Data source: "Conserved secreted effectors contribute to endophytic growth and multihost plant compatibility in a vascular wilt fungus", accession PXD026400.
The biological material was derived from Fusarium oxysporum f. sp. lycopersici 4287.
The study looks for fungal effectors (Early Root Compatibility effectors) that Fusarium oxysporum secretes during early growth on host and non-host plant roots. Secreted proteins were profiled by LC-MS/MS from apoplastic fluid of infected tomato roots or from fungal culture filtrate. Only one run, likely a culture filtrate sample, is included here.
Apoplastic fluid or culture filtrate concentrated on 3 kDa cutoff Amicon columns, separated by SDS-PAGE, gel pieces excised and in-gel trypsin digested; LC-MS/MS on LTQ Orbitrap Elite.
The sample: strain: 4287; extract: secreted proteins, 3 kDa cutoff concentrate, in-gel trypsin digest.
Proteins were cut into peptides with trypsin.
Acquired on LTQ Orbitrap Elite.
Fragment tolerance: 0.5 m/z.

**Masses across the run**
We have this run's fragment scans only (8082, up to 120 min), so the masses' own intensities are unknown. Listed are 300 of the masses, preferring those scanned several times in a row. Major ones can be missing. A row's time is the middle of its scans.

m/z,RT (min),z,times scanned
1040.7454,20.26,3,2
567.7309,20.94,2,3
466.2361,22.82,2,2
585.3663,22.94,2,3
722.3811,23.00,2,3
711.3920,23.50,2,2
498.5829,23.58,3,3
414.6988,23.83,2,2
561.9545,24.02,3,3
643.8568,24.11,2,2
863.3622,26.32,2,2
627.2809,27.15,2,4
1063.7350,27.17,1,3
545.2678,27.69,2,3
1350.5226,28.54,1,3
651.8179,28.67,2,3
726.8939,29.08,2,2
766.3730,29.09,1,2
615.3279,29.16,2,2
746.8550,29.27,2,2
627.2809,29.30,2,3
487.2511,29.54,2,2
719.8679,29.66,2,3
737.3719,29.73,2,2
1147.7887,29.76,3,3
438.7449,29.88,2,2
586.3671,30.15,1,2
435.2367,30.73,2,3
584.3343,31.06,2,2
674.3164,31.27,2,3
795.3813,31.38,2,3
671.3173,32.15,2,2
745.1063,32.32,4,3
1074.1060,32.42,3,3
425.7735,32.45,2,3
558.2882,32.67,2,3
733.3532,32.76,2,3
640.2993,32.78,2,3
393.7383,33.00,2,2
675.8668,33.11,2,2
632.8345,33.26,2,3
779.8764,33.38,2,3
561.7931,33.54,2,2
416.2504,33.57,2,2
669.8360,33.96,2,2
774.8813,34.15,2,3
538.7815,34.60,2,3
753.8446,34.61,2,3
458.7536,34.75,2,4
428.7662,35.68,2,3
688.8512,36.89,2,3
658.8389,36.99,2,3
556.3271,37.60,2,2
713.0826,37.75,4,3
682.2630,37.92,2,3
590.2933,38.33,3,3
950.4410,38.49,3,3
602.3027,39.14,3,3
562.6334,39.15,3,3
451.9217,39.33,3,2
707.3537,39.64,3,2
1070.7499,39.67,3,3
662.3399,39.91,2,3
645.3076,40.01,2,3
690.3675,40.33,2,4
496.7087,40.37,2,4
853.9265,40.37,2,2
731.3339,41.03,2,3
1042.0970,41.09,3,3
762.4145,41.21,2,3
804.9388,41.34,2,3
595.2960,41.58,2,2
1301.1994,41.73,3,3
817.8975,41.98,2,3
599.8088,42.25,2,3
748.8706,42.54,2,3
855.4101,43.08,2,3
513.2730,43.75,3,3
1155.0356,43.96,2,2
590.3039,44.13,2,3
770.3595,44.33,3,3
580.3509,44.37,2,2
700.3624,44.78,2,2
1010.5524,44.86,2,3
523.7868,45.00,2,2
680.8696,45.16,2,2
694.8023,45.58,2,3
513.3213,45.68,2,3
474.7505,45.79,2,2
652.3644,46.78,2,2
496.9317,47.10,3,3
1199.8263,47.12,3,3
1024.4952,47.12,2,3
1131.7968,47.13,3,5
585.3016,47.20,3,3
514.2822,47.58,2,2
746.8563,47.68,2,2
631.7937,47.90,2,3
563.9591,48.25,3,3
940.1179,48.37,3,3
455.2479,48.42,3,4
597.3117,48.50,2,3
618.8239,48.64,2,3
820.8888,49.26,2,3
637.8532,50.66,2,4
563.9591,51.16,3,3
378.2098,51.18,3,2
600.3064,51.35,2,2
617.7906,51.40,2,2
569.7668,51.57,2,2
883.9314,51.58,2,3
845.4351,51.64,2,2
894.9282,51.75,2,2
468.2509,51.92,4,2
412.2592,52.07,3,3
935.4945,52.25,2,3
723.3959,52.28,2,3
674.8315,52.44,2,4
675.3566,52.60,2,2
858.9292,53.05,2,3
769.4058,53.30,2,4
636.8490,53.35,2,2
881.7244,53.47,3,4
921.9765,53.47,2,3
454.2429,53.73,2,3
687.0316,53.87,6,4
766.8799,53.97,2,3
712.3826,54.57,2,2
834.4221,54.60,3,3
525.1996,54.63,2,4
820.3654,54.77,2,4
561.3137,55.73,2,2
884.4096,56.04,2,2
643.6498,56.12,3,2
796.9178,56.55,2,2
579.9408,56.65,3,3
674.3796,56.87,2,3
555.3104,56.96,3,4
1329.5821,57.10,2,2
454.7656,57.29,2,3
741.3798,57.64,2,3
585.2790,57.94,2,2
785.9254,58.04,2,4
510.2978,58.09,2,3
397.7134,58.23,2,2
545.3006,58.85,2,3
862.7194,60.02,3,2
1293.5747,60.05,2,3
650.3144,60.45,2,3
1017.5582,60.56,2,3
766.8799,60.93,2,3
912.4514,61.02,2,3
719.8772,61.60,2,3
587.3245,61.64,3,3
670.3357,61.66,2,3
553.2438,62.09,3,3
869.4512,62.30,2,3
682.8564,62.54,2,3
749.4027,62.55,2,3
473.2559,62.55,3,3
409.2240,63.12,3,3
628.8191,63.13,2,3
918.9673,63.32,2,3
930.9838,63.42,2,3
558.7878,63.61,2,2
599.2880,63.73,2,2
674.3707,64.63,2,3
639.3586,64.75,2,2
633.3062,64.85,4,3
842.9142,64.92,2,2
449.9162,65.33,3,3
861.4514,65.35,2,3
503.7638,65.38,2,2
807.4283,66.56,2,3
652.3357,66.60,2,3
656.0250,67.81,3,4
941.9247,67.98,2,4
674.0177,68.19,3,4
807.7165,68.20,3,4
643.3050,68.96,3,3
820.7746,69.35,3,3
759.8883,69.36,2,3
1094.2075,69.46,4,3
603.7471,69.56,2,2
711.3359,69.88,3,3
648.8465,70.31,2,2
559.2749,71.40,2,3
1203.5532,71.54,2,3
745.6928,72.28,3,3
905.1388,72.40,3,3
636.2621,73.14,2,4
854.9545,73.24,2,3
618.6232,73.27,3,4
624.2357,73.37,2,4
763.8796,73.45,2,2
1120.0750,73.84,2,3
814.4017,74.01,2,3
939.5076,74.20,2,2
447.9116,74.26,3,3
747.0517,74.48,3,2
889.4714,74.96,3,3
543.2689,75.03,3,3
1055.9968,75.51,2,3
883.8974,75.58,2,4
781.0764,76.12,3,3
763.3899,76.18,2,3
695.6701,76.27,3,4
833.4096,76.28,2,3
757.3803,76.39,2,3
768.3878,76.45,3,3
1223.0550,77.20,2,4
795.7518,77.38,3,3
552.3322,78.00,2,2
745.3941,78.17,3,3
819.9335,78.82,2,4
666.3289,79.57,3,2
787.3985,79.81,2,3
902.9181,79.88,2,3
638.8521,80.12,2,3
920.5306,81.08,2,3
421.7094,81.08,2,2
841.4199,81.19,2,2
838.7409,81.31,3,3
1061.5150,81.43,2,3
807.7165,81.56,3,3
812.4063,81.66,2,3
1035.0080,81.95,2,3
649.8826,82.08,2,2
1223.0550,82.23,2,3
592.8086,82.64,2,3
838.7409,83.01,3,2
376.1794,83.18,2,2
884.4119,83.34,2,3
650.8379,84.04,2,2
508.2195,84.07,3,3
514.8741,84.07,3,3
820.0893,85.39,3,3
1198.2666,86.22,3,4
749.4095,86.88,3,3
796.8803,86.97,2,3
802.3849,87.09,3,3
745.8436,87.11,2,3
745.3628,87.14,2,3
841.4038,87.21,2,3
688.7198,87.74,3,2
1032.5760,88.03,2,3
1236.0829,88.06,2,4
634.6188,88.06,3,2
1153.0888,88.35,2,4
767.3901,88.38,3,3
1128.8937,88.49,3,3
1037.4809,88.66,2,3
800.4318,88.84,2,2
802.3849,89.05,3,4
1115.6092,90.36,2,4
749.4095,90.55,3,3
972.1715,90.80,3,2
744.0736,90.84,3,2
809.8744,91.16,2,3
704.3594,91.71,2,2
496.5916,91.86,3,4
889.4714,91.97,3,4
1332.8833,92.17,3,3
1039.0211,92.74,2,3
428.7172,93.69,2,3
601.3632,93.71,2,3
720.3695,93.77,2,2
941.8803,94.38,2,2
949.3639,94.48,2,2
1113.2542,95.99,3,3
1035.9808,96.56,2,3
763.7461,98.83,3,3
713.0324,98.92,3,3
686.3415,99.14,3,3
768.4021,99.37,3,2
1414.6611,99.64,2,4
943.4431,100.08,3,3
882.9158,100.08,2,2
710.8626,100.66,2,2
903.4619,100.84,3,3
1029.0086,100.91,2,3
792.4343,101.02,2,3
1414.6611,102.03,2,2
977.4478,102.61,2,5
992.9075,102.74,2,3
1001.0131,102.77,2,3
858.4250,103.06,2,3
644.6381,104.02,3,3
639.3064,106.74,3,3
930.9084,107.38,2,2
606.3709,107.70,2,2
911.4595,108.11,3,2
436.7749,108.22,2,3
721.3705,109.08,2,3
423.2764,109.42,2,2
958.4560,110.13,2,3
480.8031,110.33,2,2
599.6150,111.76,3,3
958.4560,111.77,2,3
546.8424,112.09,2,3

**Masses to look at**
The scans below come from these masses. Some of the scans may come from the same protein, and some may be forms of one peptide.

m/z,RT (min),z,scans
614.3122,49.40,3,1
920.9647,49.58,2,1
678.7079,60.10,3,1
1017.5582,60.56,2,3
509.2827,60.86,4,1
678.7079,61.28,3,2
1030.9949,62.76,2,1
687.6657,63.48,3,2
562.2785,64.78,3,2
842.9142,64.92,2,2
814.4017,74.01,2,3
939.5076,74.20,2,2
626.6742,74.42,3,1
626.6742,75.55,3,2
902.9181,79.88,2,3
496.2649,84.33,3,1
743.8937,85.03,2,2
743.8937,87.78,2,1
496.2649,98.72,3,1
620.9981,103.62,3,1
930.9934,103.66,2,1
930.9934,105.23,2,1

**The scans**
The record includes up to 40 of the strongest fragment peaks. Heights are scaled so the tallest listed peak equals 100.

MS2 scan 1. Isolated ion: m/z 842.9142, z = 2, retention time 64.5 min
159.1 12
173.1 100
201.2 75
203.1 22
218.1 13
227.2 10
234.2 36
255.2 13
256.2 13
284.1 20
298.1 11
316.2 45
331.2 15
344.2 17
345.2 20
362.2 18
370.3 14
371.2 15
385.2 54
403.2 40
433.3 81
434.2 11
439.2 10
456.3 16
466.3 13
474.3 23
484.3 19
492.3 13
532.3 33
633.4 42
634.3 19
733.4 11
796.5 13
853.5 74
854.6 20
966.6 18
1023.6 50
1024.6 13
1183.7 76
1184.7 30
What each peak is: 234.2 = y(2) +SK; 362.2 = y(3) +Q; 433.3 = y(4) +A; 532.3 = y(5) +V; 633.4 = y(6) +T; 796.5 = y(7) +Y; 853.5 = y(8) +G; 966.6 = y(9) +L; 1023.6 = y(10) +G; 1183.7 = y(11) +C[Carbamidomethyl]; 201.2 = b(2) +SL; 316.2 = b(3) +D; 403.2 = b(4) +S; 344.2 = y(3)-H2O; 345.2 = y(3)-NH3; 298.1 = b(3)-H2O; 385.2 = b(4)-H2O; 484.3 = b(5)-H2O; 173.1 = a(2); 474.3 = a(5); 434.2 = y(4) iso1; 854.6 = y(8) iso1; 1024.6 = y(10) iso1; 1184.7 = y(11) iso1
Best match: SLDSVC[Carbamidomethyl]GLGYTVAQSK
Match confidence: very strong
From: Putative peptidase domain-containing protein (FOXG_11712, A0A0J9WR72)

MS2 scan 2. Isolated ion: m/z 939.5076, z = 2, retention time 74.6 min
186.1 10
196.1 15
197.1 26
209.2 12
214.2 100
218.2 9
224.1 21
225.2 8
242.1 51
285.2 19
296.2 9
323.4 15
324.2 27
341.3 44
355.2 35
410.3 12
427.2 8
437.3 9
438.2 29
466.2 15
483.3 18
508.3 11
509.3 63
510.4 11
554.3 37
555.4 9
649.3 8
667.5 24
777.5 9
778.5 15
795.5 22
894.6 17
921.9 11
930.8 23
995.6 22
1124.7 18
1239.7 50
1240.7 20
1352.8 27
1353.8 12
What each peak is: 218.2 = y(2) +AK; 355.2 = y(3) +H; 483.3 = y(4) +Q; 554.3 = y(5) +A; 667.5 = y(6) +L; 795.5 = y(7) +Q; 894.6 = y(8) +V; 995.6 = y(9) +T; 1124.7 = y(10) +E; 1239.7 = y(11) +D; 1352.8 = y(12) +L; 242.1 = b(2) +QL; 341.3 = b(3) +V; 466.2 = y(4)-NH3; 777.5 = y(7)-H2O; 778.5 = y(7)-NH3; 224.1 = b(2)-H2O; 323.4 = b(3)-H2O; 324.2 = b(3)-NH3; 437.3 = b(4)-H2O; 438.2 = b(4)-NH3; 508.3 = b(5)-H2O; 509.3 = b(5)-NH3; 214.2 = a(2); 930.8 = precursor-H2O++; 510.4 = b(5)-NH3 iso1; 555.4 = y(5) iso1; 1240.7 = y(11) iso1; 1353.8 = y(12) iso1
Best match: QLVNALDETVQLAQHAK
Match confidence: very strong
From: Putative peptidase domain-containing protein (FOXG_11712, A0A0J9WR72)

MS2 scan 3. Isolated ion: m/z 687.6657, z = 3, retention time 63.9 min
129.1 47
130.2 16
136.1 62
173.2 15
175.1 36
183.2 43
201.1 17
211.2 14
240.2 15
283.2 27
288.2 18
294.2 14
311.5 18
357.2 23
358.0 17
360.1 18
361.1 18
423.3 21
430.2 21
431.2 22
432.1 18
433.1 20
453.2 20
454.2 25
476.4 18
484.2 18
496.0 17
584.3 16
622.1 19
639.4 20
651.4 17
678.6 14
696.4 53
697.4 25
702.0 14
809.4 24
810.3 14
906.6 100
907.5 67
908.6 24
What each peak is: 175.1 = y(1) +R; 453.2 = y(3) +YD; 639.4 = y(4) +W; 696.4 = y(5) +G; 809.4 = y(6) +I; 906.6 = y(7) +P; 129.1 = b(2)++ +QK; 240.2 = b(2)-NH3; 136.1 = Imm-Y; 697.4 = y(5) iso1; 810.3 = y(6) iso1; 907.5 = y(7) iso1
Best match: QKYFGNGSTATPIGWYDR
Match confidence: strong
From: Putative peptidase domain-containing protein (FOXG_11712, A0A0J9WR72)

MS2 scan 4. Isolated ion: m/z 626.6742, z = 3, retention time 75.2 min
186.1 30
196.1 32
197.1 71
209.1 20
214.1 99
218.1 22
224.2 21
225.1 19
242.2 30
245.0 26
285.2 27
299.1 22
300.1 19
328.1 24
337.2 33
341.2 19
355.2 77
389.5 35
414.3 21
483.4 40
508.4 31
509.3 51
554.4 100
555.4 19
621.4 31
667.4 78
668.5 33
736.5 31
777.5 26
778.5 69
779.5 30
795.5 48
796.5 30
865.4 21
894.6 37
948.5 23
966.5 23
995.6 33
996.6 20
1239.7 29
Same neutral mass as scan 2, at another charge. Shared peaks include scan 2's y(3), y(4), y(5), y(6), y(7), y(8), y(9) and y(11).
What each peak is: 218.1 = y(2) +AK; 355.2 = y(3) +H; 483.4 = y(4) +Q; 554.4 = y(5) +A; 667.4 = y(6) +L; 795.5 = y(7) +Q; 894.6 = y(8) +V; 299.1 = y(8)+++; 995.6 = y(9) +T; 1239.7 = y(11) +DE; 414.3 = y(11)+++; 242.2 = b(2) +QL; 341.2 = b(3) +V; 337.2 = y(3)-H2O; 777.5 = y(7)-H2O; 778.5 = y(7)-NH3; 224.2 = b(2)-H2O; 508.4 = b(5)-H2O; 509.3 = b(5)-NH3; 736.5 = b(7)-H2O; 865.4 = b(8)-H2O; 966.5 = b(9)-H2O; 214.1 = a(2); 555.4 = y(5) iso1; 668.5 = y(6) iso1; 779.5 = y(7)-NH3 iso1; 796.5 = y(7) iso1; 996.6 = y(9) iso1
Best match: QLVNALDETVQLAQHAK
Match confidence: very strong
From: Putative peptidase domain-containing protein (FOXG_11712, A0A0J9WR72)

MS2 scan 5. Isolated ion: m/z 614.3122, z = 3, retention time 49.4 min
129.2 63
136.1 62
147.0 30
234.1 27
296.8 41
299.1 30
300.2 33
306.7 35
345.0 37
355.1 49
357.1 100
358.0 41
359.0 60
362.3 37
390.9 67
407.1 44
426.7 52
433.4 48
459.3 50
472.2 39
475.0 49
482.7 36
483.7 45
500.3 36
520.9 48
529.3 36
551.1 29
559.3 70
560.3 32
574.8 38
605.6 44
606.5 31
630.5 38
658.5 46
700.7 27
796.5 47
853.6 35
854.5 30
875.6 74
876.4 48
Against scan 1, the neutral mass is about 156.10 Da heavier. Shared peaks include that scan's y(2), y(3), y(4), y(7) and y(8). Moved by the same mass: that scan's b(2) to 357.1 (b(3) here), b(3) to 472.2 (b(4) here), b(4) to 559.3 (b(5) here).
What each peak is: 147.0 = y(1) +K; 234.1 = y(2) +S; 362.3 = y(3) +Q; 433.4 = y(4) +A; 796.5 = y(7) +YTV; 853.6 = y(8) +G; 483.7 = y(9)++ +L; 357.1 = b(3) +RSL; 472.2 = b(4) +D; 559.3 = b(5) +S; 658.5 = b(6) +V; 875.6 = b(8) +C[Carbamidomethyl]G; 129.2 = a(1) or y(1)-H2O; 136.1 = Imm-Y; 560.3 = b(5) iso1; 876.4 = b(8) iso1
Best match: RSLDSVC[Carbamidomethyl]GLGYTVAQSK
Match confidence: very strong
From: Putative peptidase domain-containing protein (FOXG_11712, A0A0J9WR72)

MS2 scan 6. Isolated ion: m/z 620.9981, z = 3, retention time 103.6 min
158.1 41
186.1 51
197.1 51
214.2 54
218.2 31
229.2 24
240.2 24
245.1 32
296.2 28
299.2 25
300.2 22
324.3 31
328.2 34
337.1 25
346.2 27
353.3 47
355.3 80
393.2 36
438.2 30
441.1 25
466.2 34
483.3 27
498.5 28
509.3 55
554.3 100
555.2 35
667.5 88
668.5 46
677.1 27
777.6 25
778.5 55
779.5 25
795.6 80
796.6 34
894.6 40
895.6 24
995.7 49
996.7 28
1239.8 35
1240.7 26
Relative to scan 2, this peptide measures about 17.03 Da lighter. The peaks in common include scan 2's y(3), y(4), y(5), y(6), y(7), y(8), y(9) and y(11). Shifted by that mass: that scan's b(3) to 324.3.
What each peak is: 218.2 = y(2) +AK; 355.3 = y(3) +H; 483.3 = y(4) +Q; 554.3 = y(5) +A; 667.5 = y(6) +L; 795.6 = y(7) +Q; 894.6 = y(8) +V; 299.2 = y(8)+++; 995.7 = y(9) +T; 498.5 = y(9)++; 1239.8 = y(11) +DE; 677.1 = y(12)++ +L; 324.3 = b(3) +[Gln->pyro-Glu]-QLV; 438.2 = b(4) +N; 509.3 = b(5) +A; 337.1 = y(3)-H2O; 777.6 = y(7)-H2O; 197.1 = a(2); 296.2 = a(3); 555.2 = y(5) iso1; 668.5 = y(6) iso1; 796.6 = y(7) iso1; 895.6 = y(8) iso1; 996.7 = y(9) iso1; 1240.7 = y(11) iso1
Best match: [Gln->pyro-Glu]-QLVNALDETVQLAQHAK
Match confidence: very strong
From: Putative peptidase domain-containing protein (FOXG_11712, A0A0J9WR72)

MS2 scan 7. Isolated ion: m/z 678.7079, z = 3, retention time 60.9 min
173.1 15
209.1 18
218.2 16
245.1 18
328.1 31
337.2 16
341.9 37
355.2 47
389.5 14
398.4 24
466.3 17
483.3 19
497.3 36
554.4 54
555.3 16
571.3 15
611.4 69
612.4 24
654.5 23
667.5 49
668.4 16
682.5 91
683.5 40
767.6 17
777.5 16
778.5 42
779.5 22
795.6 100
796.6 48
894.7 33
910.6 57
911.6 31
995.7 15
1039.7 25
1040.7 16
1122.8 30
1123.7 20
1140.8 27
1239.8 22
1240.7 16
Compared with scan 4, the neutral mass is about 156.10 Da heavier. Shared peaks include that scan's y(2), y(3), y(4), y(5), y(6), y(8) and y(9). Moved by the same mass: that scan's b(3) to 497.3 (b(4) here).
What each peak is: 218.2 = y(2) +AK; 355.2 = y(3) +H; 483.3 = y(4) +Q; 554.4 = y(5) +A; 667.5 = y(6) +L; 894.7 = y(8) +VQ; 995.7 = y(9) +T; 497.3 = b(4); 682.5 = b(6) +NA; 341.9 = b(6)++; 910.6 = b(8) +LD; 1039.7 = b(9) +E; 1140.8 = b(10) +T; 571.3 = b(10)++; 337.2 = y(3)-H2O; 466.3 = y(4)-NH3; 654.5 = a(6); 389.5 = b(7)-H2O++ or y(7)-H2O++; 767.6 = a(7) or b(14)-H2O++; 777.5 = y(7)-H2O or b(7)-H2O; 778.5 = b(7)-NH3 or y(7)-NH3; 795.6 = y(7) or b(7); 1239.8 = y(11) or b(11); 555.3 = y(5) iso1; 668.4 = y(6) iso1; 683.5 = b(6) iso1; 911.6 = b(8) iso1; 1040.7 = b(9) iso1
Best match: RQLVNALDETVQLAQHAK
Match confidence: very strong
From: Putative peptidase domain-containing protein (FOXG_11712, A0A0J9WR72)

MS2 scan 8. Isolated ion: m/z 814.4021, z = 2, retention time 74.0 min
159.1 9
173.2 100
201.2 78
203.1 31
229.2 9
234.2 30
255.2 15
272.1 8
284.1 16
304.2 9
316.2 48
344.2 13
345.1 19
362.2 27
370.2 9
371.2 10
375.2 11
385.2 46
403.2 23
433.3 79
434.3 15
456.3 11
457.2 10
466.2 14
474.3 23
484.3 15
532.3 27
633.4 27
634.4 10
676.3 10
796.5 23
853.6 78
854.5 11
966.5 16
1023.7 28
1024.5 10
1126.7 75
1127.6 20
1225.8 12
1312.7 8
Against scan 1, this peptide measures about 57.02 Da lighter. Recurring here: scan 1's y(3), y(4), y(5), y(6), y(7), y(8), y(9) and y(10). Moved by the same mass: that scan's y(11) to 1126.7.
What each peak is: 234.2 = y(2) +SK; 362.2 = y(3) +Q; 433.3 = y(4) +A; 532.3 = y(5) +V; 633.4 = y(6) +T; 796.5 = y(7) +Y; 853.6 = y(8) +G; 966.5 = y(9) +L; 1023.7 = y(10) +G; 1126.7 = y(11) +C; 1225.8 = y(12) +V; 1312.7 = y(13) +S; 201.2 = b(2) +SL; 316.2 = b(3) +D; 403.2 = b(4) +S; 344.2 = y(3)-H2O; 345.1 = y(3)-NH3; 385.2 = b(4)-H2O; 173.2 = a(2); 375.2 = a(4); 474.3 = a(5); 434.3 = y(4) iso1; 634.4 = y(6) iso1; 854.5 = y(8) iso1; 1024.5 = y(10) iso1; 1127.6 = y(11) iso1
Best match: SLDSVCGLGYTVAQSK
Match confidence: very strong
From: Putative peptidase domain-containing protein (FOXG_11712, A0A0J9WR72)

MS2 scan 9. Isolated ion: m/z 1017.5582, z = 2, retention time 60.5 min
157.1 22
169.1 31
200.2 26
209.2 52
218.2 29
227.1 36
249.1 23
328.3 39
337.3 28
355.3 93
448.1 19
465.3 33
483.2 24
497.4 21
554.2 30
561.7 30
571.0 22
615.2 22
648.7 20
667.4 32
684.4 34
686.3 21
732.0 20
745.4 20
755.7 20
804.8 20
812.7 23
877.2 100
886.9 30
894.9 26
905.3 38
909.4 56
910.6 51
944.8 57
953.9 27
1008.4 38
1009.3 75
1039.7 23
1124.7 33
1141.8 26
Same neutral mass as scan 7, at another charge and at about the same time. Recurring here: scan 7's b(4), b(9), b(10)++, y(2), y(3), y(4), y(5) and y(6).
What each peak is: 218.2 = y(2) +AK; 355.3 = y(3) +H; 483.2 = y(4) +Q; 554.2 = y(5) +A; 667.4 = y(6) +L; 1124.7 = y(10); 497.4 = b(4); 1039.7 = b(9); 571.0 = b(10)++ +T; 909.4 = b(16)++; 944.8 = b(17)++ +A; 200.2 = y(2)-H2O; 337.3 = y(3)-H2O; 465.3 = y(4)-H2O; 1008.4 = precursor-H2O++
Best match: RQLVNALDETVQLAQHAK
Match confidence: very strong
From: Putative peptidase domain-containing protein (FOXG_11712, A0A0J9WR72)

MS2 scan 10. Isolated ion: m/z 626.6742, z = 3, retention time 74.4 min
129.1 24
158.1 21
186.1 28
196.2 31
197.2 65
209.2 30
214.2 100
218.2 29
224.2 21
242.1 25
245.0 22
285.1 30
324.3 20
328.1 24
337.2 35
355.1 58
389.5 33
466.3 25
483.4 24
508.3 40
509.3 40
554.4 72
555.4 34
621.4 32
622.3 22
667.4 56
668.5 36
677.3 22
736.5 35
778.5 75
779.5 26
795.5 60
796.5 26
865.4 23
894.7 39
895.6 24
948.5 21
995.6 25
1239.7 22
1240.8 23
The same precursor as scan 4. Recurring here: scan 4's y(3), y(4), y(5), y(6), y(7), y(8), y(9) and y(11).
What each peak is: 218.2 = y(2) +AK; 355.1 = y(3) +H; 483.4 = y(4) +Q; 554.4 = y(5) +A; 667.4 = y(6) +L; 795.5 = y(7) +Q; 894.7 = y(8) +V; 995.6 = y(9) +T; 1239.7 = y(11) +DE; 677.3 = y(12)++ +L; 242.1 = b(2) +QL; 129.1 = y(1)-H2O; 337.2 = y(3)-H2O; 466.3 = y(4)-NH3; 778.5 = y(7)-NH3; 224.2 = b(2)-H2O; 324.3 = b(3)-NH3; 508.3 = b(5)-H2O; 736.5 = b(7)-H2O; 865.4 = b(8)-H2O; 214.2 = a(2); 555.4 = y(5) iso1; 779.5 = y(7)-NH3 iso1; 796.5 = y(7) iso1; 895.6 = y(8) iso1
Best match: QLVNALDETVQLAQHAK
Match confidence: very strong
From: Putative peptidase domain-containing protein (FOXG_11712, A0A0J9WR72)

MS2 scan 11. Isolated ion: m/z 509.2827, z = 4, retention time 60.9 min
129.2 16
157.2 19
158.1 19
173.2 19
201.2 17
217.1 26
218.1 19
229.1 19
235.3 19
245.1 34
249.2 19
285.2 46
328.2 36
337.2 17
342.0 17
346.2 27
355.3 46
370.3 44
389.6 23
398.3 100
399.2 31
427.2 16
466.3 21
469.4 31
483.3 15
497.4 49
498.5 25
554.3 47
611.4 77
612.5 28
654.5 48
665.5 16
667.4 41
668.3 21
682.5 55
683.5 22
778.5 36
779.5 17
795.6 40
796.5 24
Same neutral mass as scan 9, at another charge and at about the same time. Recurring here: that scan's b(4), y(3), y(4), y(5) and y(6).
What each peak is: 355.3 = y(3) +HAK; 483.3 = y(4) +Q; 554.3 = y(5) +A; 667.4 = y(6) +L; 285.2 = b(2) +RQ; 398.3 = b(3) +L; 497.4 = b(4) +V; 249.2 = b(4)++; 611.4 = b(5) +N; 682.5 = b(6) +A; 342.0 = b(6)++; 201.2 = y(2)-NH3; 466.3 = y(4)-NH3; 665.5 = b(6)-NH3; 370.3 = a(3); 129.2 = a(1) or y(1)-H2O; 778.5 = b(7)-NH3 or y(7)-NH3; 795.6 = b(7) or y(7); 399.2 = b(3) iso1; 612.5 = b(5) iso1; 668.3 = y(6) iso1; 683.5 = b(6) iso1
Best match: RQLVNALDETVQLAQHAK
Match confidence: very strong
From: Putative peptidase domain-containing protein (FOXG_11712, A0A0J9WR72)

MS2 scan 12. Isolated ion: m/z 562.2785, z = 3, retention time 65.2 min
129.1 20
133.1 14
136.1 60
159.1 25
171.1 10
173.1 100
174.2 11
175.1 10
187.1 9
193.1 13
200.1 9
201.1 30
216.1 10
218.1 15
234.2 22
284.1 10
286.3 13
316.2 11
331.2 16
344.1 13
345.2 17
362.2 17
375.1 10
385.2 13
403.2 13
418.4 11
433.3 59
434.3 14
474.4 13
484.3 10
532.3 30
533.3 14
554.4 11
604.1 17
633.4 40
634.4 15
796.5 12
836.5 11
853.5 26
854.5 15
The same neutral mass as scan 1, in a different charge state. The peaks in common include that scan's b(4), y(2), y(3), y(4), y(5), y(6), y(7) and y(8).
What each peak is: 234.2 = y(2) +SK; 362.2 = y(3) +Q; 433.3 = y(4) +A; 532.3 = y(5) +V; 633.4 = y(6) +T; 796.5 = y(7) +Y; 853.5 = y(8) +G; 201.1 = b(2) +SL; 316.2 = b(3) +D; 403.2 = b(4) +S; 129.1 = y(1)-H2O; 345.2 = y(3)-NH3; 385.2 = b(4)-H2O; 173.1 = a(2); 136.1 = Imm-Y; 434.3 = y(4) iso1; 533.3 = y(5) iso1; 634.4 = y(6) iso1; 854.5 = y(8) iso1
Best match: SLDSVC[Carbamidomethyl]GLGYTVAQSK
Match confidence: very strong
From: Putative peptidase domain-containing protein (FOXG_11712, A0A0J9WR72)

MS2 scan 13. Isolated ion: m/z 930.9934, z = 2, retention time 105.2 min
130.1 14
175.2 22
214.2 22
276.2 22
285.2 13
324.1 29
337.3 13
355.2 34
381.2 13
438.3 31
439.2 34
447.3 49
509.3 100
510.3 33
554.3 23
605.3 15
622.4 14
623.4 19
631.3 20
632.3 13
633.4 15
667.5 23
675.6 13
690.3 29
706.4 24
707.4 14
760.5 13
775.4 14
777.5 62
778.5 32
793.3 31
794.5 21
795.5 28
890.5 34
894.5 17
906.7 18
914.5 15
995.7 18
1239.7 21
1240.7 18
The same neutral mass as scan 6, in a different charge state, but 2 min later. The peaks in common include scan 6's b(5), y(3), y(5), y(6), y(7), y(8), y(9) and y(11).
What each peak is: 355.2 = y(3) +HAK; 554.3 = y(5) +AQ; 667.5 = y(6) +L; 795.5 = y(7) +Q; 894.5 = y(8) +V; 995.7 = y(9) +T; 1239.7 = y(11) +DE; 324.1 = b(3) +[Gln->pyro-Glu]-QLV; 438.3 = b(4) +N; 509.3 = b(5) +A; 622.4 = b(6) +L; 130.1 = y(1)-NH3; 337.3 = y(3)-H2O; 777.5 = y(7)-H2O; 760.5 = y(14)-H2O++; 605.3 = b(6)-NH3; 510.3 = b(5) iso1; 778.5 = y(7)-H2O iso1; 1240.7 = y(11) iso1
Best match: [Gln->pyro-Glu]-QLVNALDETVQLAQHAK
Match confidence: very strong
From: Putative peptidase domain-containing protein (FOXG_11712, A0A0J9WR72)

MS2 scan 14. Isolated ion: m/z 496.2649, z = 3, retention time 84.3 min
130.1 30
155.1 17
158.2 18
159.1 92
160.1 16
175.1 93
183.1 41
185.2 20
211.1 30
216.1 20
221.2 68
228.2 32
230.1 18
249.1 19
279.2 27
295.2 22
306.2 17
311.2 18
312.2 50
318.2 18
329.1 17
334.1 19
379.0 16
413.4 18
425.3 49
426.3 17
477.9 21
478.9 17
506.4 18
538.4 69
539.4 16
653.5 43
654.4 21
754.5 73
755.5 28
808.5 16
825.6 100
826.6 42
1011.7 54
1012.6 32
What each peak is: 175.1 = y(1) +R; 312.2 = y(2) +H; 425.3 = y(3) +L; 538.4 = y(4) +L; 653.5 = y(5) +D; 754.5 = y(6) +T; 825.6 = y(7) +A; 413.4 = y(7)++; 1011.7 = y(8) +W; 506.4 = y(8)++; 228.2 = b(2) +LN; 329.1 = b(3) +T; 158.2 = y(1)-NH3; 295.2 = y(2)-NH3; 808.5 = y(7)-NH3; 311.2 = b(3)-H2O; 159.1 = Imm-W; 426.3 = y(3) iso1; 539.4 = y(4) iso1; 654.4 = y(5) iso1; 755.5 = y(6) iso1; 826.6 = y(7) iso1; 1012.6 = y(8) iso1
Best match: LNTFWATDLLHR
Match confidence: very strong
From: Putative peptidase domain-containing protein (FOXG_11712, A0A0J9WR72)

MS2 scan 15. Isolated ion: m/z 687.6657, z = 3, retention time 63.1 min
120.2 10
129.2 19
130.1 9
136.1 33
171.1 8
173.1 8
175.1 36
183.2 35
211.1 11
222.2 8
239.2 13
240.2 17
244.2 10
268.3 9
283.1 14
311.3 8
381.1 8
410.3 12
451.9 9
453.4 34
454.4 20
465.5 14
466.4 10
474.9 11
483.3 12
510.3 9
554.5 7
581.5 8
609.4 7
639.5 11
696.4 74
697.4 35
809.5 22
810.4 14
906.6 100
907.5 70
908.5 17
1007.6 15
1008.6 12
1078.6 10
The same precursor as scan 3. Shared peaks include scan 3's b(2)++, y(1), y(3), y(4), y(5), y(6) and y(7).
What each peak is: 175.1 = y(1) +R; 453.4 = y(3) +YD; 639.5 = y(4) +W; 696.4 = y(5) +G; 809.5 = y(6) +I; 906.6 = y(7) +P; 1007.6 = y(8) +T; 1078.6 = y(9) +A; 129.2 = b(2)++ +QK; 581.5 = y(10)-H2O++; 239.2 = b(2)-H2O; 240.2 = b(2)-NH3; 483.3 = b(9)-H2O++; 120.2 = Imm-F; 136.1 = Imm-Y; 697.4 = y(5) iso1; 810.4 = y(6) iso1; 907.5 = y(7) iso1
Best match: QKYFGNGSTATPIGWYDR
Match confidence: very strong
From: Putative peptidase domain-containing protein (FOXG_11712, A0A0J9WR72)

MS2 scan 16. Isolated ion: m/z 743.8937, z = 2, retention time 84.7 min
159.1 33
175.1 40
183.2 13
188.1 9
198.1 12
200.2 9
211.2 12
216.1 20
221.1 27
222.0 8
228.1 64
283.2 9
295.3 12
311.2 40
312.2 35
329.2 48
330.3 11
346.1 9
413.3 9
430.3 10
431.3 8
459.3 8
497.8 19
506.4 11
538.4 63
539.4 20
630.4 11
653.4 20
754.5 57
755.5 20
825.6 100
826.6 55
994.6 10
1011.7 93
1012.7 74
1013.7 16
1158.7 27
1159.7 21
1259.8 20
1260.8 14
The same neutral mass as scan 14, in a different charge state and at about the same time. Shared peaks include that scan's y(1), y(4), y(5), y(6), y(7), y(7)++, y(8) and y(8)++.
What each peak is: 175.1 = y(1) +R; 538.4 = y(4) +LLH; 653.4 = y(5) +D; 754.5 = y(6) +T; 825.6 = y(7) +A; 413.3 = y(7)++; 1011.7 = y(8) +W; 506.4 = y(8)++; 1158.7 = y(9) +F; 1259.8 = y(10) +T; 630.4 = y(10)++; 228.1 = b(2) +LN; 329.2 = b(3) +T; 295.3 = y(2)-NH3; 994.6 = y(8)-NH3; 211.2 = b(2)-NH3; 311.2 = b(3)-H2O; 459.3 = b(4)-NH3; 200.2 = a(2); 159.1 = Imm-W; 539.4 = y(4) iso1; 755.5 = y(6) iso1; 826.6 = y(7) iso1; 1012.7 = y(8) iso1; 1159.7 = y(9) iso1; 1260.8 = y(10) iso1
Best match: LNTFWATDLLHR
Match confidence: very strong
From: Putative peptidase domain-containing protein (FOXG_11712, A0A0J9WR72)

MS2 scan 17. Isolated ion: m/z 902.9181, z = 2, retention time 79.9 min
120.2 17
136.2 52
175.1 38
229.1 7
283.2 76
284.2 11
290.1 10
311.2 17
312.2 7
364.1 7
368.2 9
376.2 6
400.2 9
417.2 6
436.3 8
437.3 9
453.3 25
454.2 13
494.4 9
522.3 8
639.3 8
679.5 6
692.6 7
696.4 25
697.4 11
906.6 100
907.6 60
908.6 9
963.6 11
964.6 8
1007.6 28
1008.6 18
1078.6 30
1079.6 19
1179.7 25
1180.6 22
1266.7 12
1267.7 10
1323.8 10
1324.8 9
Compared with scan 3, the neutral mass is about 256.15 Da lighter. Shared peaks include that scan's y(1), y(3), y(4), y(5) and y(7).
What each peak is: 175.1 = y(1) +R; 290.1 = y(2) +D; 453.3 = y(3) +Y; 639.3 = y(4) +W; 696.4 = y(5) +G; 906.6 = y(7) +PI; 1007.6 = y(8) +T; 1078.6 = y(9) +A; 1179.7 = y(10) +T; 1266.7 = y(11) +S; 1323.8 = y(12) +G; 311.2 = b(2) +YF; 368.2 = b(3) +G; 436.3 = y(3)-NH3; 679.5 = y(5)-NH3; 522.3 = b(5)-NH3; 283.2 = a(2); 120.2 = Imm-F; 697.4 = y(5) iso1; 907.6 = y(7) iso1; 1008.6 = y(8) iso1; 1079.6 = y(9) iso1; 1180.6 = y(10) iso1; 1267.7 = y(11) iso1; 1324.8 = y(12) iso1
Best match: YFGNGSTATPIGWYDR
Match confidence: very strong
From: Putative peptidase domain-containing protein (FOXG_11712, A0A0J9WR72)

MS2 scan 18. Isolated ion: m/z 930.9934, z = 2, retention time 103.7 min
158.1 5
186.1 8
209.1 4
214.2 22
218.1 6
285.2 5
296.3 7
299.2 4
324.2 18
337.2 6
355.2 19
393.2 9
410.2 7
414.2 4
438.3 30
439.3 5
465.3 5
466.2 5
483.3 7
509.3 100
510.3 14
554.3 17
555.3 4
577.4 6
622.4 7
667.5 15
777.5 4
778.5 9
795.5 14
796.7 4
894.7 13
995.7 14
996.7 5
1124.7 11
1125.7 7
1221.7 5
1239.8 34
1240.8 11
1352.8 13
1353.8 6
Same precursor as scan 13, but 2 min earlier. Shared peaks include scan 13's b(6), y(3), y(5), y(6), y(7), y(8), y(9) and y(11).
What each peak is: 218.1 = y(2) +AK; 355.2 = y(3) +H; 483.3 = y(4) +Q; 554.3 = y(5) +A; 667.5 = y(6) +L; 795.5 = y(7) +Q; 894.7 = y(8) +V; 995.7 = y(9) +T; 1124.7 = y(10) +E; 1239.8 = y(11) +D; 1352.8 = y(12) +L; 324.2 = b(3) +[Gln->pyro-Glu]-QLV; 438.3 = b(4) +N; 509.3 = b(5) +A; 622.4 = b(6) +L; 337.2 = y(3)-H2O; 465.3 = y(4)-H2O; 466.2 = y(4)-NH3; 777.5 = y(7)-H2O; 778.5 = y(7)-NH3; 1221.7 = y(11)-H2O; 296.3 = a(3); 410.2 = a(4); 439.3 = b(4) iso1; 510.3 = b(5) iso1; 555.3 = y(5) iso1; 796.7 = y(7) iso1; 996.7 = y(9) iso1; 1125.7 = y(10) iso1; 1240.8 = y(11) iso1; 1353.8 = y(12) iso1
Best match: [Gln->pyro-Glu]-QLVNALDETVQLAQHAK
Match confidence: very strong
From: Putative peptidase domain-containing protein (FOXG_11712, A0A0J9WR72)

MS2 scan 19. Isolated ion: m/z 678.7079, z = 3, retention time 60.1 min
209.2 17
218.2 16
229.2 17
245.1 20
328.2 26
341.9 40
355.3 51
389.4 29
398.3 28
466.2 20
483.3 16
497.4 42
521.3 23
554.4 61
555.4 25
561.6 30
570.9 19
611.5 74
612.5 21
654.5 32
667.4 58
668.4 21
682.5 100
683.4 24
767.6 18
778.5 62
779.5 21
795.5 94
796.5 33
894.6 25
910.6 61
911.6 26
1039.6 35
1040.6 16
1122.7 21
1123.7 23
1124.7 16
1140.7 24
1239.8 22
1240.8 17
The same precursor as scan 7. Recurring here: scan 7's b(10), b(10)++, y(2), y(3), y(4), y(5), y(6) and y(8).
What each peak is: 218.2 = y(2) +AK; 355.3 = y(3) +H; 483.3 = y(4) +Q; 554.4 = y(5) +A; 667.4 = y(6) +L; 795.5 = y(7) +Q; 894.6 = y(8) +V; 497.4 = b(4); 611.5 = b(5) +N; 682.5 = b(6) +A; 341.9 = b(6)++; 910.6 = b(8) +LD; 1039.6 = b(9) +E; 1140.7 = b(10) +T; 570.9 = b(10)++; 466.2 = y(4)-NH3; 1122.7 = b(10)-H2O; 1123.7 = b(10)-NH3; 654.5 = a(6); 767.6 = a(7) or b(14)-H2O++; 778.5 = y(7)-NH3 or b(7)-NH3; 1239.8 = b(11) or y(11); 555.4 = y(5) iso1; 612.5 = b(5) iso1; 668.4 = y(6) iso1; 683.4 = b(6) iso1; 796.5 = y(7) iso1; 911.6 = b(8) iso1; 1040.6 = b(9) iso1
Best match: RQLVNALDETVQLAQHAK
Match confidence: very strong
From: Putative peptidase domain-containing protein (FOXG_11712, A0A0J9WR72)

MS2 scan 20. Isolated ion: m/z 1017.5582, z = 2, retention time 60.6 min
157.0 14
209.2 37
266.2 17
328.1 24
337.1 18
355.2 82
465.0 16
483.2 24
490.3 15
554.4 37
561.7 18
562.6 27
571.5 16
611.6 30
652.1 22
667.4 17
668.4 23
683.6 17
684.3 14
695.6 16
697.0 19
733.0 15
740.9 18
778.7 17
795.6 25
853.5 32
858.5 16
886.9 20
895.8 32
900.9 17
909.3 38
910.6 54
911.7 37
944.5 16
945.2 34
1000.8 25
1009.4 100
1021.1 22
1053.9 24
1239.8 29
The same precursor as scan 9 and at about the same time. Shared peaks include scan 9's b(16)++, y(3), y(4), y(5) and y(6).
What each peak is: 355.2 = y(3) +HAK; 483.2 = y(4) +Q; 554.4 = y(5) +A; 667.4 = y(6) +L; 611.6 = b(5); 910.6 = b(8) +ALD; 909.3 = b(16)++; 778.7 = b(7)-NH3; 795.6 = b(7) or y(7); 1239.8 = y(11) or b(11); 911.7 = b(8) iso1
Best match: RQLVNALDETVQLAQHAK
Match confidence: very strong
From: Putative peptidase domain-containing protein (FOXG_11712, A0A0J9WR72)

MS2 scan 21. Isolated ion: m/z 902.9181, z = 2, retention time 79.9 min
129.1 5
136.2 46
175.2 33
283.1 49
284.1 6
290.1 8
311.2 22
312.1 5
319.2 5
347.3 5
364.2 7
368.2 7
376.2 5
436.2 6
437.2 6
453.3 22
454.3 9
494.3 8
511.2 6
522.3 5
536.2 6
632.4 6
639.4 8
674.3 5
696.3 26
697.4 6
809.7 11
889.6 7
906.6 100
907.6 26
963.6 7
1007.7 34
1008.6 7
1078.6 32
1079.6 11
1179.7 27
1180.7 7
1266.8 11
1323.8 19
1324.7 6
The same precursor as scan 17 and at about the same time. The peaks in common include scan 17's y(4), y(5), y(7), y(8), y(9), y(10), y(11) and y(12).
What each peak is: 175.2 = y(1) +R; 290.1 = y(2) +D; 453.3 = y(3) +Y; 639.4 = y(4) +W; 696.3 = y(5) +G; 809.7 = y(6) +I; 906.6 = y(7) +P; 1007.7 = y(8) +T; 1078.6 = y(9) +A; 1179.7 = y(10) +T; 1266.8 = y(11) +S; 1323.8 = y(12) +G; 311.2 = b(2) +YF; 368.2 = b(3) +G; 889.6 = y(7)-NH3; 522.3 = b(5)-NH3; 283.1 = a(2); 511.2 = a(5); 697.4 = y(5) iso1; 907.6 = y(7) iso1; 1008.6 = y(8) iso1; 1079.6 = y(9) iso1; 1180.7 = y(10) iso1
Best match: YFGNGSTATPIGWYDR
Match confidence: very strong
From: Putative peptidase domain-containing protein (FOXG_11712, A0A0J9WR72)

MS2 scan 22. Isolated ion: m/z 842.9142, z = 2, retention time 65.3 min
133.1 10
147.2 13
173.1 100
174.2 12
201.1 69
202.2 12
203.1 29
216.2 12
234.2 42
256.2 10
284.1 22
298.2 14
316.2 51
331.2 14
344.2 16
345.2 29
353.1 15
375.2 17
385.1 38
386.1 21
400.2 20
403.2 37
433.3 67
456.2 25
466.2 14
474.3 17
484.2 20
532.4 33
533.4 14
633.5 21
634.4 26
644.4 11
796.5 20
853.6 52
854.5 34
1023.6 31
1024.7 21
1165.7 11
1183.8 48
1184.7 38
The same precursor as scan 1. Recurring here: scan 1's y(2), y(4), y(5), y(6), y(7), y(8), y(10) and y(11).
What each peak is: 147.2 = y(1) +K; 234.2 = y(2) +S; 433.3 = y(4) +AQ; 532.4 = y(5) +V; 633.5 = y(6) +T; 796.5 = y(7) +Y; 853.6 = y(8) +G; 1023.6 = y(10) +GL; 1183.8 = y(11) +C[Carbamidomethyl]; 201.1 = b(2) +SL; 316.2 = b(3) +D; 403.2 = b(4) +S; 216.2 = y(2)-H2O; 344.2 = y(3)-H2O; 345.2 = y(3)-NH3; 1165.7 = y(11)-H2O; 298.2 = b(3)-H2O; 385.1 = b(4)-H2O; 484.2 = b(5)-H2O; 644.4 = b(6)-H2O; 173.1 = a(2); 375.2 = a(4); 474.3 = a(5); 634.4 = a(6); 533.4 = y(5) iso1; 854.5 = y(8) iso1; 1024.7 = y(10) iso1; 1184.7 = y(11) iso1
Best match: SLDSVC[Carbamidomethyl]GLGYTVAQSK
Match confidence: very strong
From: Putative peptidase domain-containing protein (FOXG_11712, A0A0J9WR72)

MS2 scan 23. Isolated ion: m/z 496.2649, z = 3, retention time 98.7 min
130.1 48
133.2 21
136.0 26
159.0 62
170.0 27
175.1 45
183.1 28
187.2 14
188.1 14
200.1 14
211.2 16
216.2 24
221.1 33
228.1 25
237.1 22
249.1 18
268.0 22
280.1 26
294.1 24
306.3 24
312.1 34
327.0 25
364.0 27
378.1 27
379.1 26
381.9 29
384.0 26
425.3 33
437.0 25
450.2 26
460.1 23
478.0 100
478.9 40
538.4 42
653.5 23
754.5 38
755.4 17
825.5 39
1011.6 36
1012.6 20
The same precursor as scan 14, but 14 min later. The peaks in common include that scan's y(1), y(2), y(3), y(4), y(5), y(6), y(7) and y(8).
What each peak is: 175.1 = y(1) +R; 312.1 = y(2) +H; 425.3 = y(3) +L; 538.4 = y(4) +L; 653.5 = y(5) +D; 754.5 = y(6) +T; 378.1 = y(6)++; 825.5 = y(7) +A; 1011.6 = y(8) +W; 228.1 = b(2) +LN; 211.2 = b(2)-NH3; 159.0 = Imm-W; 755.4 = y(6) iso1; 1012.6 = y(8) iso1
Best match: LNTFWATDLLHR
Match confidence: very strong
From: Putative peptidase domain-containing protein (FOXG_11712, A0A0J9WR72)

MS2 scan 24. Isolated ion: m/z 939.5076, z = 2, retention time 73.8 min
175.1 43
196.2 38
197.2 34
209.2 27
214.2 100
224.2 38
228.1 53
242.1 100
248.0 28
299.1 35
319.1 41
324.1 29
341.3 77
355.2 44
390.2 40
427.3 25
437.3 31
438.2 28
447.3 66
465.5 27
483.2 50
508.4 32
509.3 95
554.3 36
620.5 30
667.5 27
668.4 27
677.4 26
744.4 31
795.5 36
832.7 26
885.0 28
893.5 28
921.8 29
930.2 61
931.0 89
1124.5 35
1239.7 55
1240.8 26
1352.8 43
Same precursor as scan 2. Shared peaks include that scan's y(3), y(4), y(5), y(6), y(7), y(10), y(11) and y(12).
What each peak is: 355.2 = y(3) +HAK; 483.2 = y(4) +Q; 554.3 = y(5) +A; 667.5 = y(6) +L; 795.5 = y(7) +Q; 1124.5 = y(10) +ETV; 1239.7 = y(11) +D; 620.5 = y(11)++; 1352.8 = y(12) +L; 242.1 = b(2) +QL; 341.3 = b(3) +V; 224.2 = b(2)-H2O; 324.1 = b(3)-NH3; 437.3 = b(4)-H2O; 509.3 = b(5)-NH3; 214.2 = a(2); 427.3 = a(4); 930.2 = precursor-H2O++; 1240.8 = y(11) iso1
Best match: QLVNALDETVQLAQHAK
Match confidence: very strong
From: Putative peptidase domain-containing protein (FOXG_11712, A0A0J9WR72)

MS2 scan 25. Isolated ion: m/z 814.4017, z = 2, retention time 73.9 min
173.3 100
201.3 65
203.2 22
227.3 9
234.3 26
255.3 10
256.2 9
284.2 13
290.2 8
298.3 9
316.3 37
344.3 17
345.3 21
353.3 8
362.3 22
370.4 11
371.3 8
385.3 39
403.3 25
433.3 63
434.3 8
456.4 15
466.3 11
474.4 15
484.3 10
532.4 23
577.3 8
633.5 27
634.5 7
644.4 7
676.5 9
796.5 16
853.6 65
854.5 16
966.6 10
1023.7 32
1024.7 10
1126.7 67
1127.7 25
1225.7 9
The same precursor as scan 8 and at about the same time. Shared peaks include that scan's y(5), y(6), y(7), y(8), y(9), y(10), y(11) and y(12).
What each peak is: 234.3 = y(2) +SK; 362.3 = y(3) +Q; 433.3 = y(4) +A; 532.4 = y(5) +V; 633.5 = y(6) +T; 796.5 = y(7) +Y; 853.6 = y(8) +G; 966.6 = y(9) +L; 1023.7 = y(10) +G; 1126.7 = y(11) +C; 1225.7 = y(12) +V; 201.3 = b(2) +SL; 316.3 = b(3) +D; 403.3 = b(4) +S; 344.3 = y(3)-H2O; 345.3 = y(3)-NH3; 298.3 = b(3)-H2O; 385.3 = b(4)-H2O; 484.3 = b(5)-H2O; 644.4 = b(7)-H2O; 173.3 = a(2); 474.4 = a(5); 577.3 = a(6); 434.3 = y(4) iso1; 854.5 = y(8) iso1; 1024.7 = y(10) iso1; 1127.7 = y(11) iso1
Best match: SLDSVCGLGYTVAQSK
Match confidence: very strong
From: Putative peptidase domain-containing protein (FOXG_11712, A0A0J9WR72)

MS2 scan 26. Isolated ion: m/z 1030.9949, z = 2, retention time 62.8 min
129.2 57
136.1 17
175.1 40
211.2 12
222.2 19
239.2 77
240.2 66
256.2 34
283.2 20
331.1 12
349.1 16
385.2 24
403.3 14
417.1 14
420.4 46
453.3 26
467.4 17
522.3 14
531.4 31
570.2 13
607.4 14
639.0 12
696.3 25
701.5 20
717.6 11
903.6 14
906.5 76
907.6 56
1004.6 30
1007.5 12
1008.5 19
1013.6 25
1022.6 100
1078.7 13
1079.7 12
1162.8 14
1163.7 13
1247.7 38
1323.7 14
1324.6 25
The same neutral mass as scan 3, at another charge. The peaks in common include that scan's y(1), y(3), y(5) and y(7).
What each peak is: 175.1 = y(1) +R; 453.3 = y(3) +YD; 696.3 = y(5) +GW; 906.5 = y(7) +PI; 1007.5 = y(8) +T; 1078.7 = y(9) +A; 1323.7 = y(12) +GST; 420.4 = b(3) +QKY; 239.2 = b(2)-H2O; 403.3 = b(3)-NH3; 607.4 = b(5)-NH3; 136.1 = Imm-Y; 907.6 = y(7) iso1
Best match: QKYFGNGSTATPIGWYDR
Match confidence: very strong
From: Putative peptidase domain-containing protein (FOXG_11712, A0A0J9WR72)

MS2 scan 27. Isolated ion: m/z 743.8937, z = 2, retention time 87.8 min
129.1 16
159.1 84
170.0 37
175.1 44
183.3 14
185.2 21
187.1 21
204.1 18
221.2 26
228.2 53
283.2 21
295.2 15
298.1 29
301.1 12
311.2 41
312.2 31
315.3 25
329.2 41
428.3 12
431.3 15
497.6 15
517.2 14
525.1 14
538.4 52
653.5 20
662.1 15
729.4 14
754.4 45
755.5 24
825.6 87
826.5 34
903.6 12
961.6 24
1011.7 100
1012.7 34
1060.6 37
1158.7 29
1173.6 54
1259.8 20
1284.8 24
The same precursor as scan 16, but 3 min later. Recurring here: that scan's y(1), y(4), y(5), y(6), y(7), y(8), y(9) and y(10).
What each peak is: 175.1 = y(1) +R; 538.4 = y(4) +LLH; 653.5 = y(5) +D; 754.4 = y(6) +T; 825.6 = y(7) +A; 1011.7 = y(8) +W; 1158.7 = y(9) +F; 1259.8 = y(10) +T; 228.2 = b(2) +LN; 329.2 = b(3) +T; 295.2 = y(2)-NH3; 311.2 = b(3)-H2O; 301.1 = a(3); 1284.8 = a(11); 159.1 = Imm-W; 755.5 = y(6) iso1; 826.5 = y(7) iso1; 1012.7 = y(8) iso1
Best match: LNTFWATDLLHR
Match confidence: very strong
From: Putative peptidase domain-containing protein (FOXG_11712, A0A0J9WR72)

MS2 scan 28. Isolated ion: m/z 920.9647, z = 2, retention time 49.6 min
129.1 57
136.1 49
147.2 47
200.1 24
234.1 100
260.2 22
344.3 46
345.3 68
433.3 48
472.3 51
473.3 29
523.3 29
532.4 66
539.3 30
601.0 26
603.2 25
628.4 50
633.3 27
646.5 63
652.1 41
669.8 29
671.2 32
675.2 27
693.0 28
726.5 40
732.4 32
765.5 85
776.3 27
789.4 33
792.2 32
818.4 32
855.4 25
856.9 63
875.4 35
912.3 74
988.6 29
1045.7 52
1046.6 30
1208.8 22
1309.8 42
The same neutral mass as scan 5, in a different charge state and at about the same time. The peaks in common include scan 5's b(4), b(8), y(1), y(2) and y(4).
What each peak is: 147.2 = y(1) +K; 234.1 = y(2) +S; 433.3 = y(4) +AQ; 532.4 = y(5) +V; 633.3 = y(6) +T; 472.3 = b(4); 818.4 = b(7) +SVC[Carbamidomethyl]; 875.4 = b(8) +G; 988.6 = b(9) +L; 1045.7 = b(10) +G; 523.3 = b(10)++; 1208.8 = b(11) +Y; 129.1 = a(1); 912.3 = precursor-H2O++; 136.1 = Imm-Y; 1046.6 = b(10) iso1
Best match: RSLDSVC[Carbamidomethyl]GLGYTVAQSK
Match confidence: very strong
From: Putative peptidase domain-containing protein (FOXG_11712, A0A0J9WR72)

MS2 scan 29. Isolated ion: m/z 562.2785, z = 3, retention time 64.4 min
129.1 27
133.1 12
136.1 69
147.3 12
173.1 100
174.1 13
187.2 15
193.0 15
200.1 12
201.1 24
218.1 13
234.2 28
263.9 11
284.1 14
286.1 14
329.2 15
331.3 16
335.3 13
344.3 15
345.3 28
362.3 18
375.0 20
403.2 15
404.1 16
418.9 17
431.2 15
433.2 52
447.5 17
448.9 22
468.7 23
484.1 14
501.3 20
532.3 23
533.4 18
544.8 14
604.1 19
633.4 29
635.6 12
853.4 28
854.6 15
Same precursor as scan 12. Shared peaks include scan 12's b(2), b(4), y(2), y(3), y(4), y(5), y(6) and y(8).
What each peak is: 147.3 = y(1) +K; 234.2 = y(2) +S; 362.3 = y(3) +Q; 433.2 = y(4) +A; 532.3 = y(5) +V; 633.4 = y(6) +T; 853.4 = y(8) +GY; 484.1 = y(9)++ +L; 201.1 = b(2) +SL; 403.2 = b(4) +DS; 129.1 = y(1)-H2O; 173.1 = a(2); 136.1 = Imm-Y; 854.6 = y(8) iso1
Best match: SLDSVC[Carbamidomethyl]GLGYTVAQSK
Match confidence: very strong
From: Putative peptidase domain-containing protein (FOXG_11712, A0A0J9WR72)

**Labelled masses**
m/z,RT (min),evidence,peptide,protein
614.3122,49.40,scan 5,RSLDSVC[Carbamidomethyl]GLGYTVAQSK,Putative peptidase domain-containing protein (A0A0J9WR72)
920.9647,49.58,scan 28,RSLDSVC[Carbamidomethyl]GLGYTVAQSK,Putative peptidase domain-containing protein (A0A0J9WR72)
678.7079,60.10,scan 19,RQLVNALDETVQLAQHAK,Putative peptidase domain-containing protein (A0A0J9WR72)
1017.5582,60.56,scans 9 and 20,RQLVNALDETVQLAQHAK,Putative peptidase domain-containing protein (A0A0J9WR72)
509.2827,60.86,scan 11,RQLVNALDETVQLAQHAK,Putative peptidase domain-containing protein (A0A0J9WR72)
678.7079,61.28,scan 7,RQLVNALDETVQLAQHAK,Putative peptidase domain-containing protein (A0A0J9WR72)
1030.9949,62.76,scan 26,QKYFGNGSTATPIGWYDR,Putative peptidase domain-containing protein (A0A0J9WR72)
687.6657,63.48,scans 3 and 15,QKYFGNGSTATPIGWYDR,Putative peptidase domain-containing protein (A0A0J9WR72)
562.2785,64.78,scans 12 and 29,SLDSVC[Carbamidomethyl]GLGYTVAQSK,Putative peptidase domain-containing protein (A0A0J9WR72)
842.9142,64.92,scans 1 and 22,SLDSVC[Carbamidomethyl]GLGYTVAQSK,Putative peptidase domain-containing protein (A0A0J9WR72)
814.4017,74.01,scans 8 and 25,SLDSVCGLGYTVAQSK,Putative peptidase domain-containing protein (A0A0J9WR72)
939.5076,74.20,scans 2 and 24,QLVNALDETVQLAQHAK,Putative peptidase domain-containing protein (A0A0J9WR72)
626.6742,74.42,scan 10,QLVNALDETVQLAQHAK,Putative peptidase domain-containing protein (A0A0J9WR72)
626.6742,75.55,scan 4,QLVNALDETVQLAQHAK,Putative peptidase domain-containing protein (A0A0J9WR72)
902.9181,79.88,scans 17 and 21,YFGNGSTATPIGWYDR,Putative peptidase domain-containing protein (A0A0J9WR72)
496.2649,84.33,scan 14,LNTFWATDLLHR,Putative peptidase domain-containing protein (A0A0J9WR72)
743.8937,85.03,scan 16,LNTFWATDLLHR,Putative peptidase domain-containing protein (A0A0J9WR72)
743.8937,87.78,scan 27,LNTFWATDLLHR,Putative peptidase domain-containing protein (A0A0J9WR72)
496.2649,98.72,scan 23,LNTFWATDLLHR,Putative peptidase domain-containing protein (A0A0J9WR72)
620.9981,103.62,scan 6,[Gln->pyro-Glu]-QLVNALDETVQLAQHAK,Putative peptidase domain-containing protein (A0A0J9WR72)
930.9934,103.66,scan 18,[Gln->pyro-Glu]-QLVNALDETVQLAQHAK,Putative peptidase domain-containing protein (A0A0J9WR72)
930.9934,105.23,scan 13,[Gln->pyro-Glu]-QLVNALDETVQLAQHAK,Putative peptidase domain-containing protein (A0A0J9WR72)

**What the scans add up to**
- Scans 1, 2, 3, 4, 5, 6, 7, 8, 9, 10, 11, 12, 13, 14, 15, 16, 17, 18, 19, 20, 21, 22, 23, 24, 25, 26, 27, 28 and 29: 7 peptides of Putative peptidase domain-containing protein (FOXG_11712, A0A0J9WR72). These scans cover residues 91-108, 122-139 and 189-217 of its 315 residues.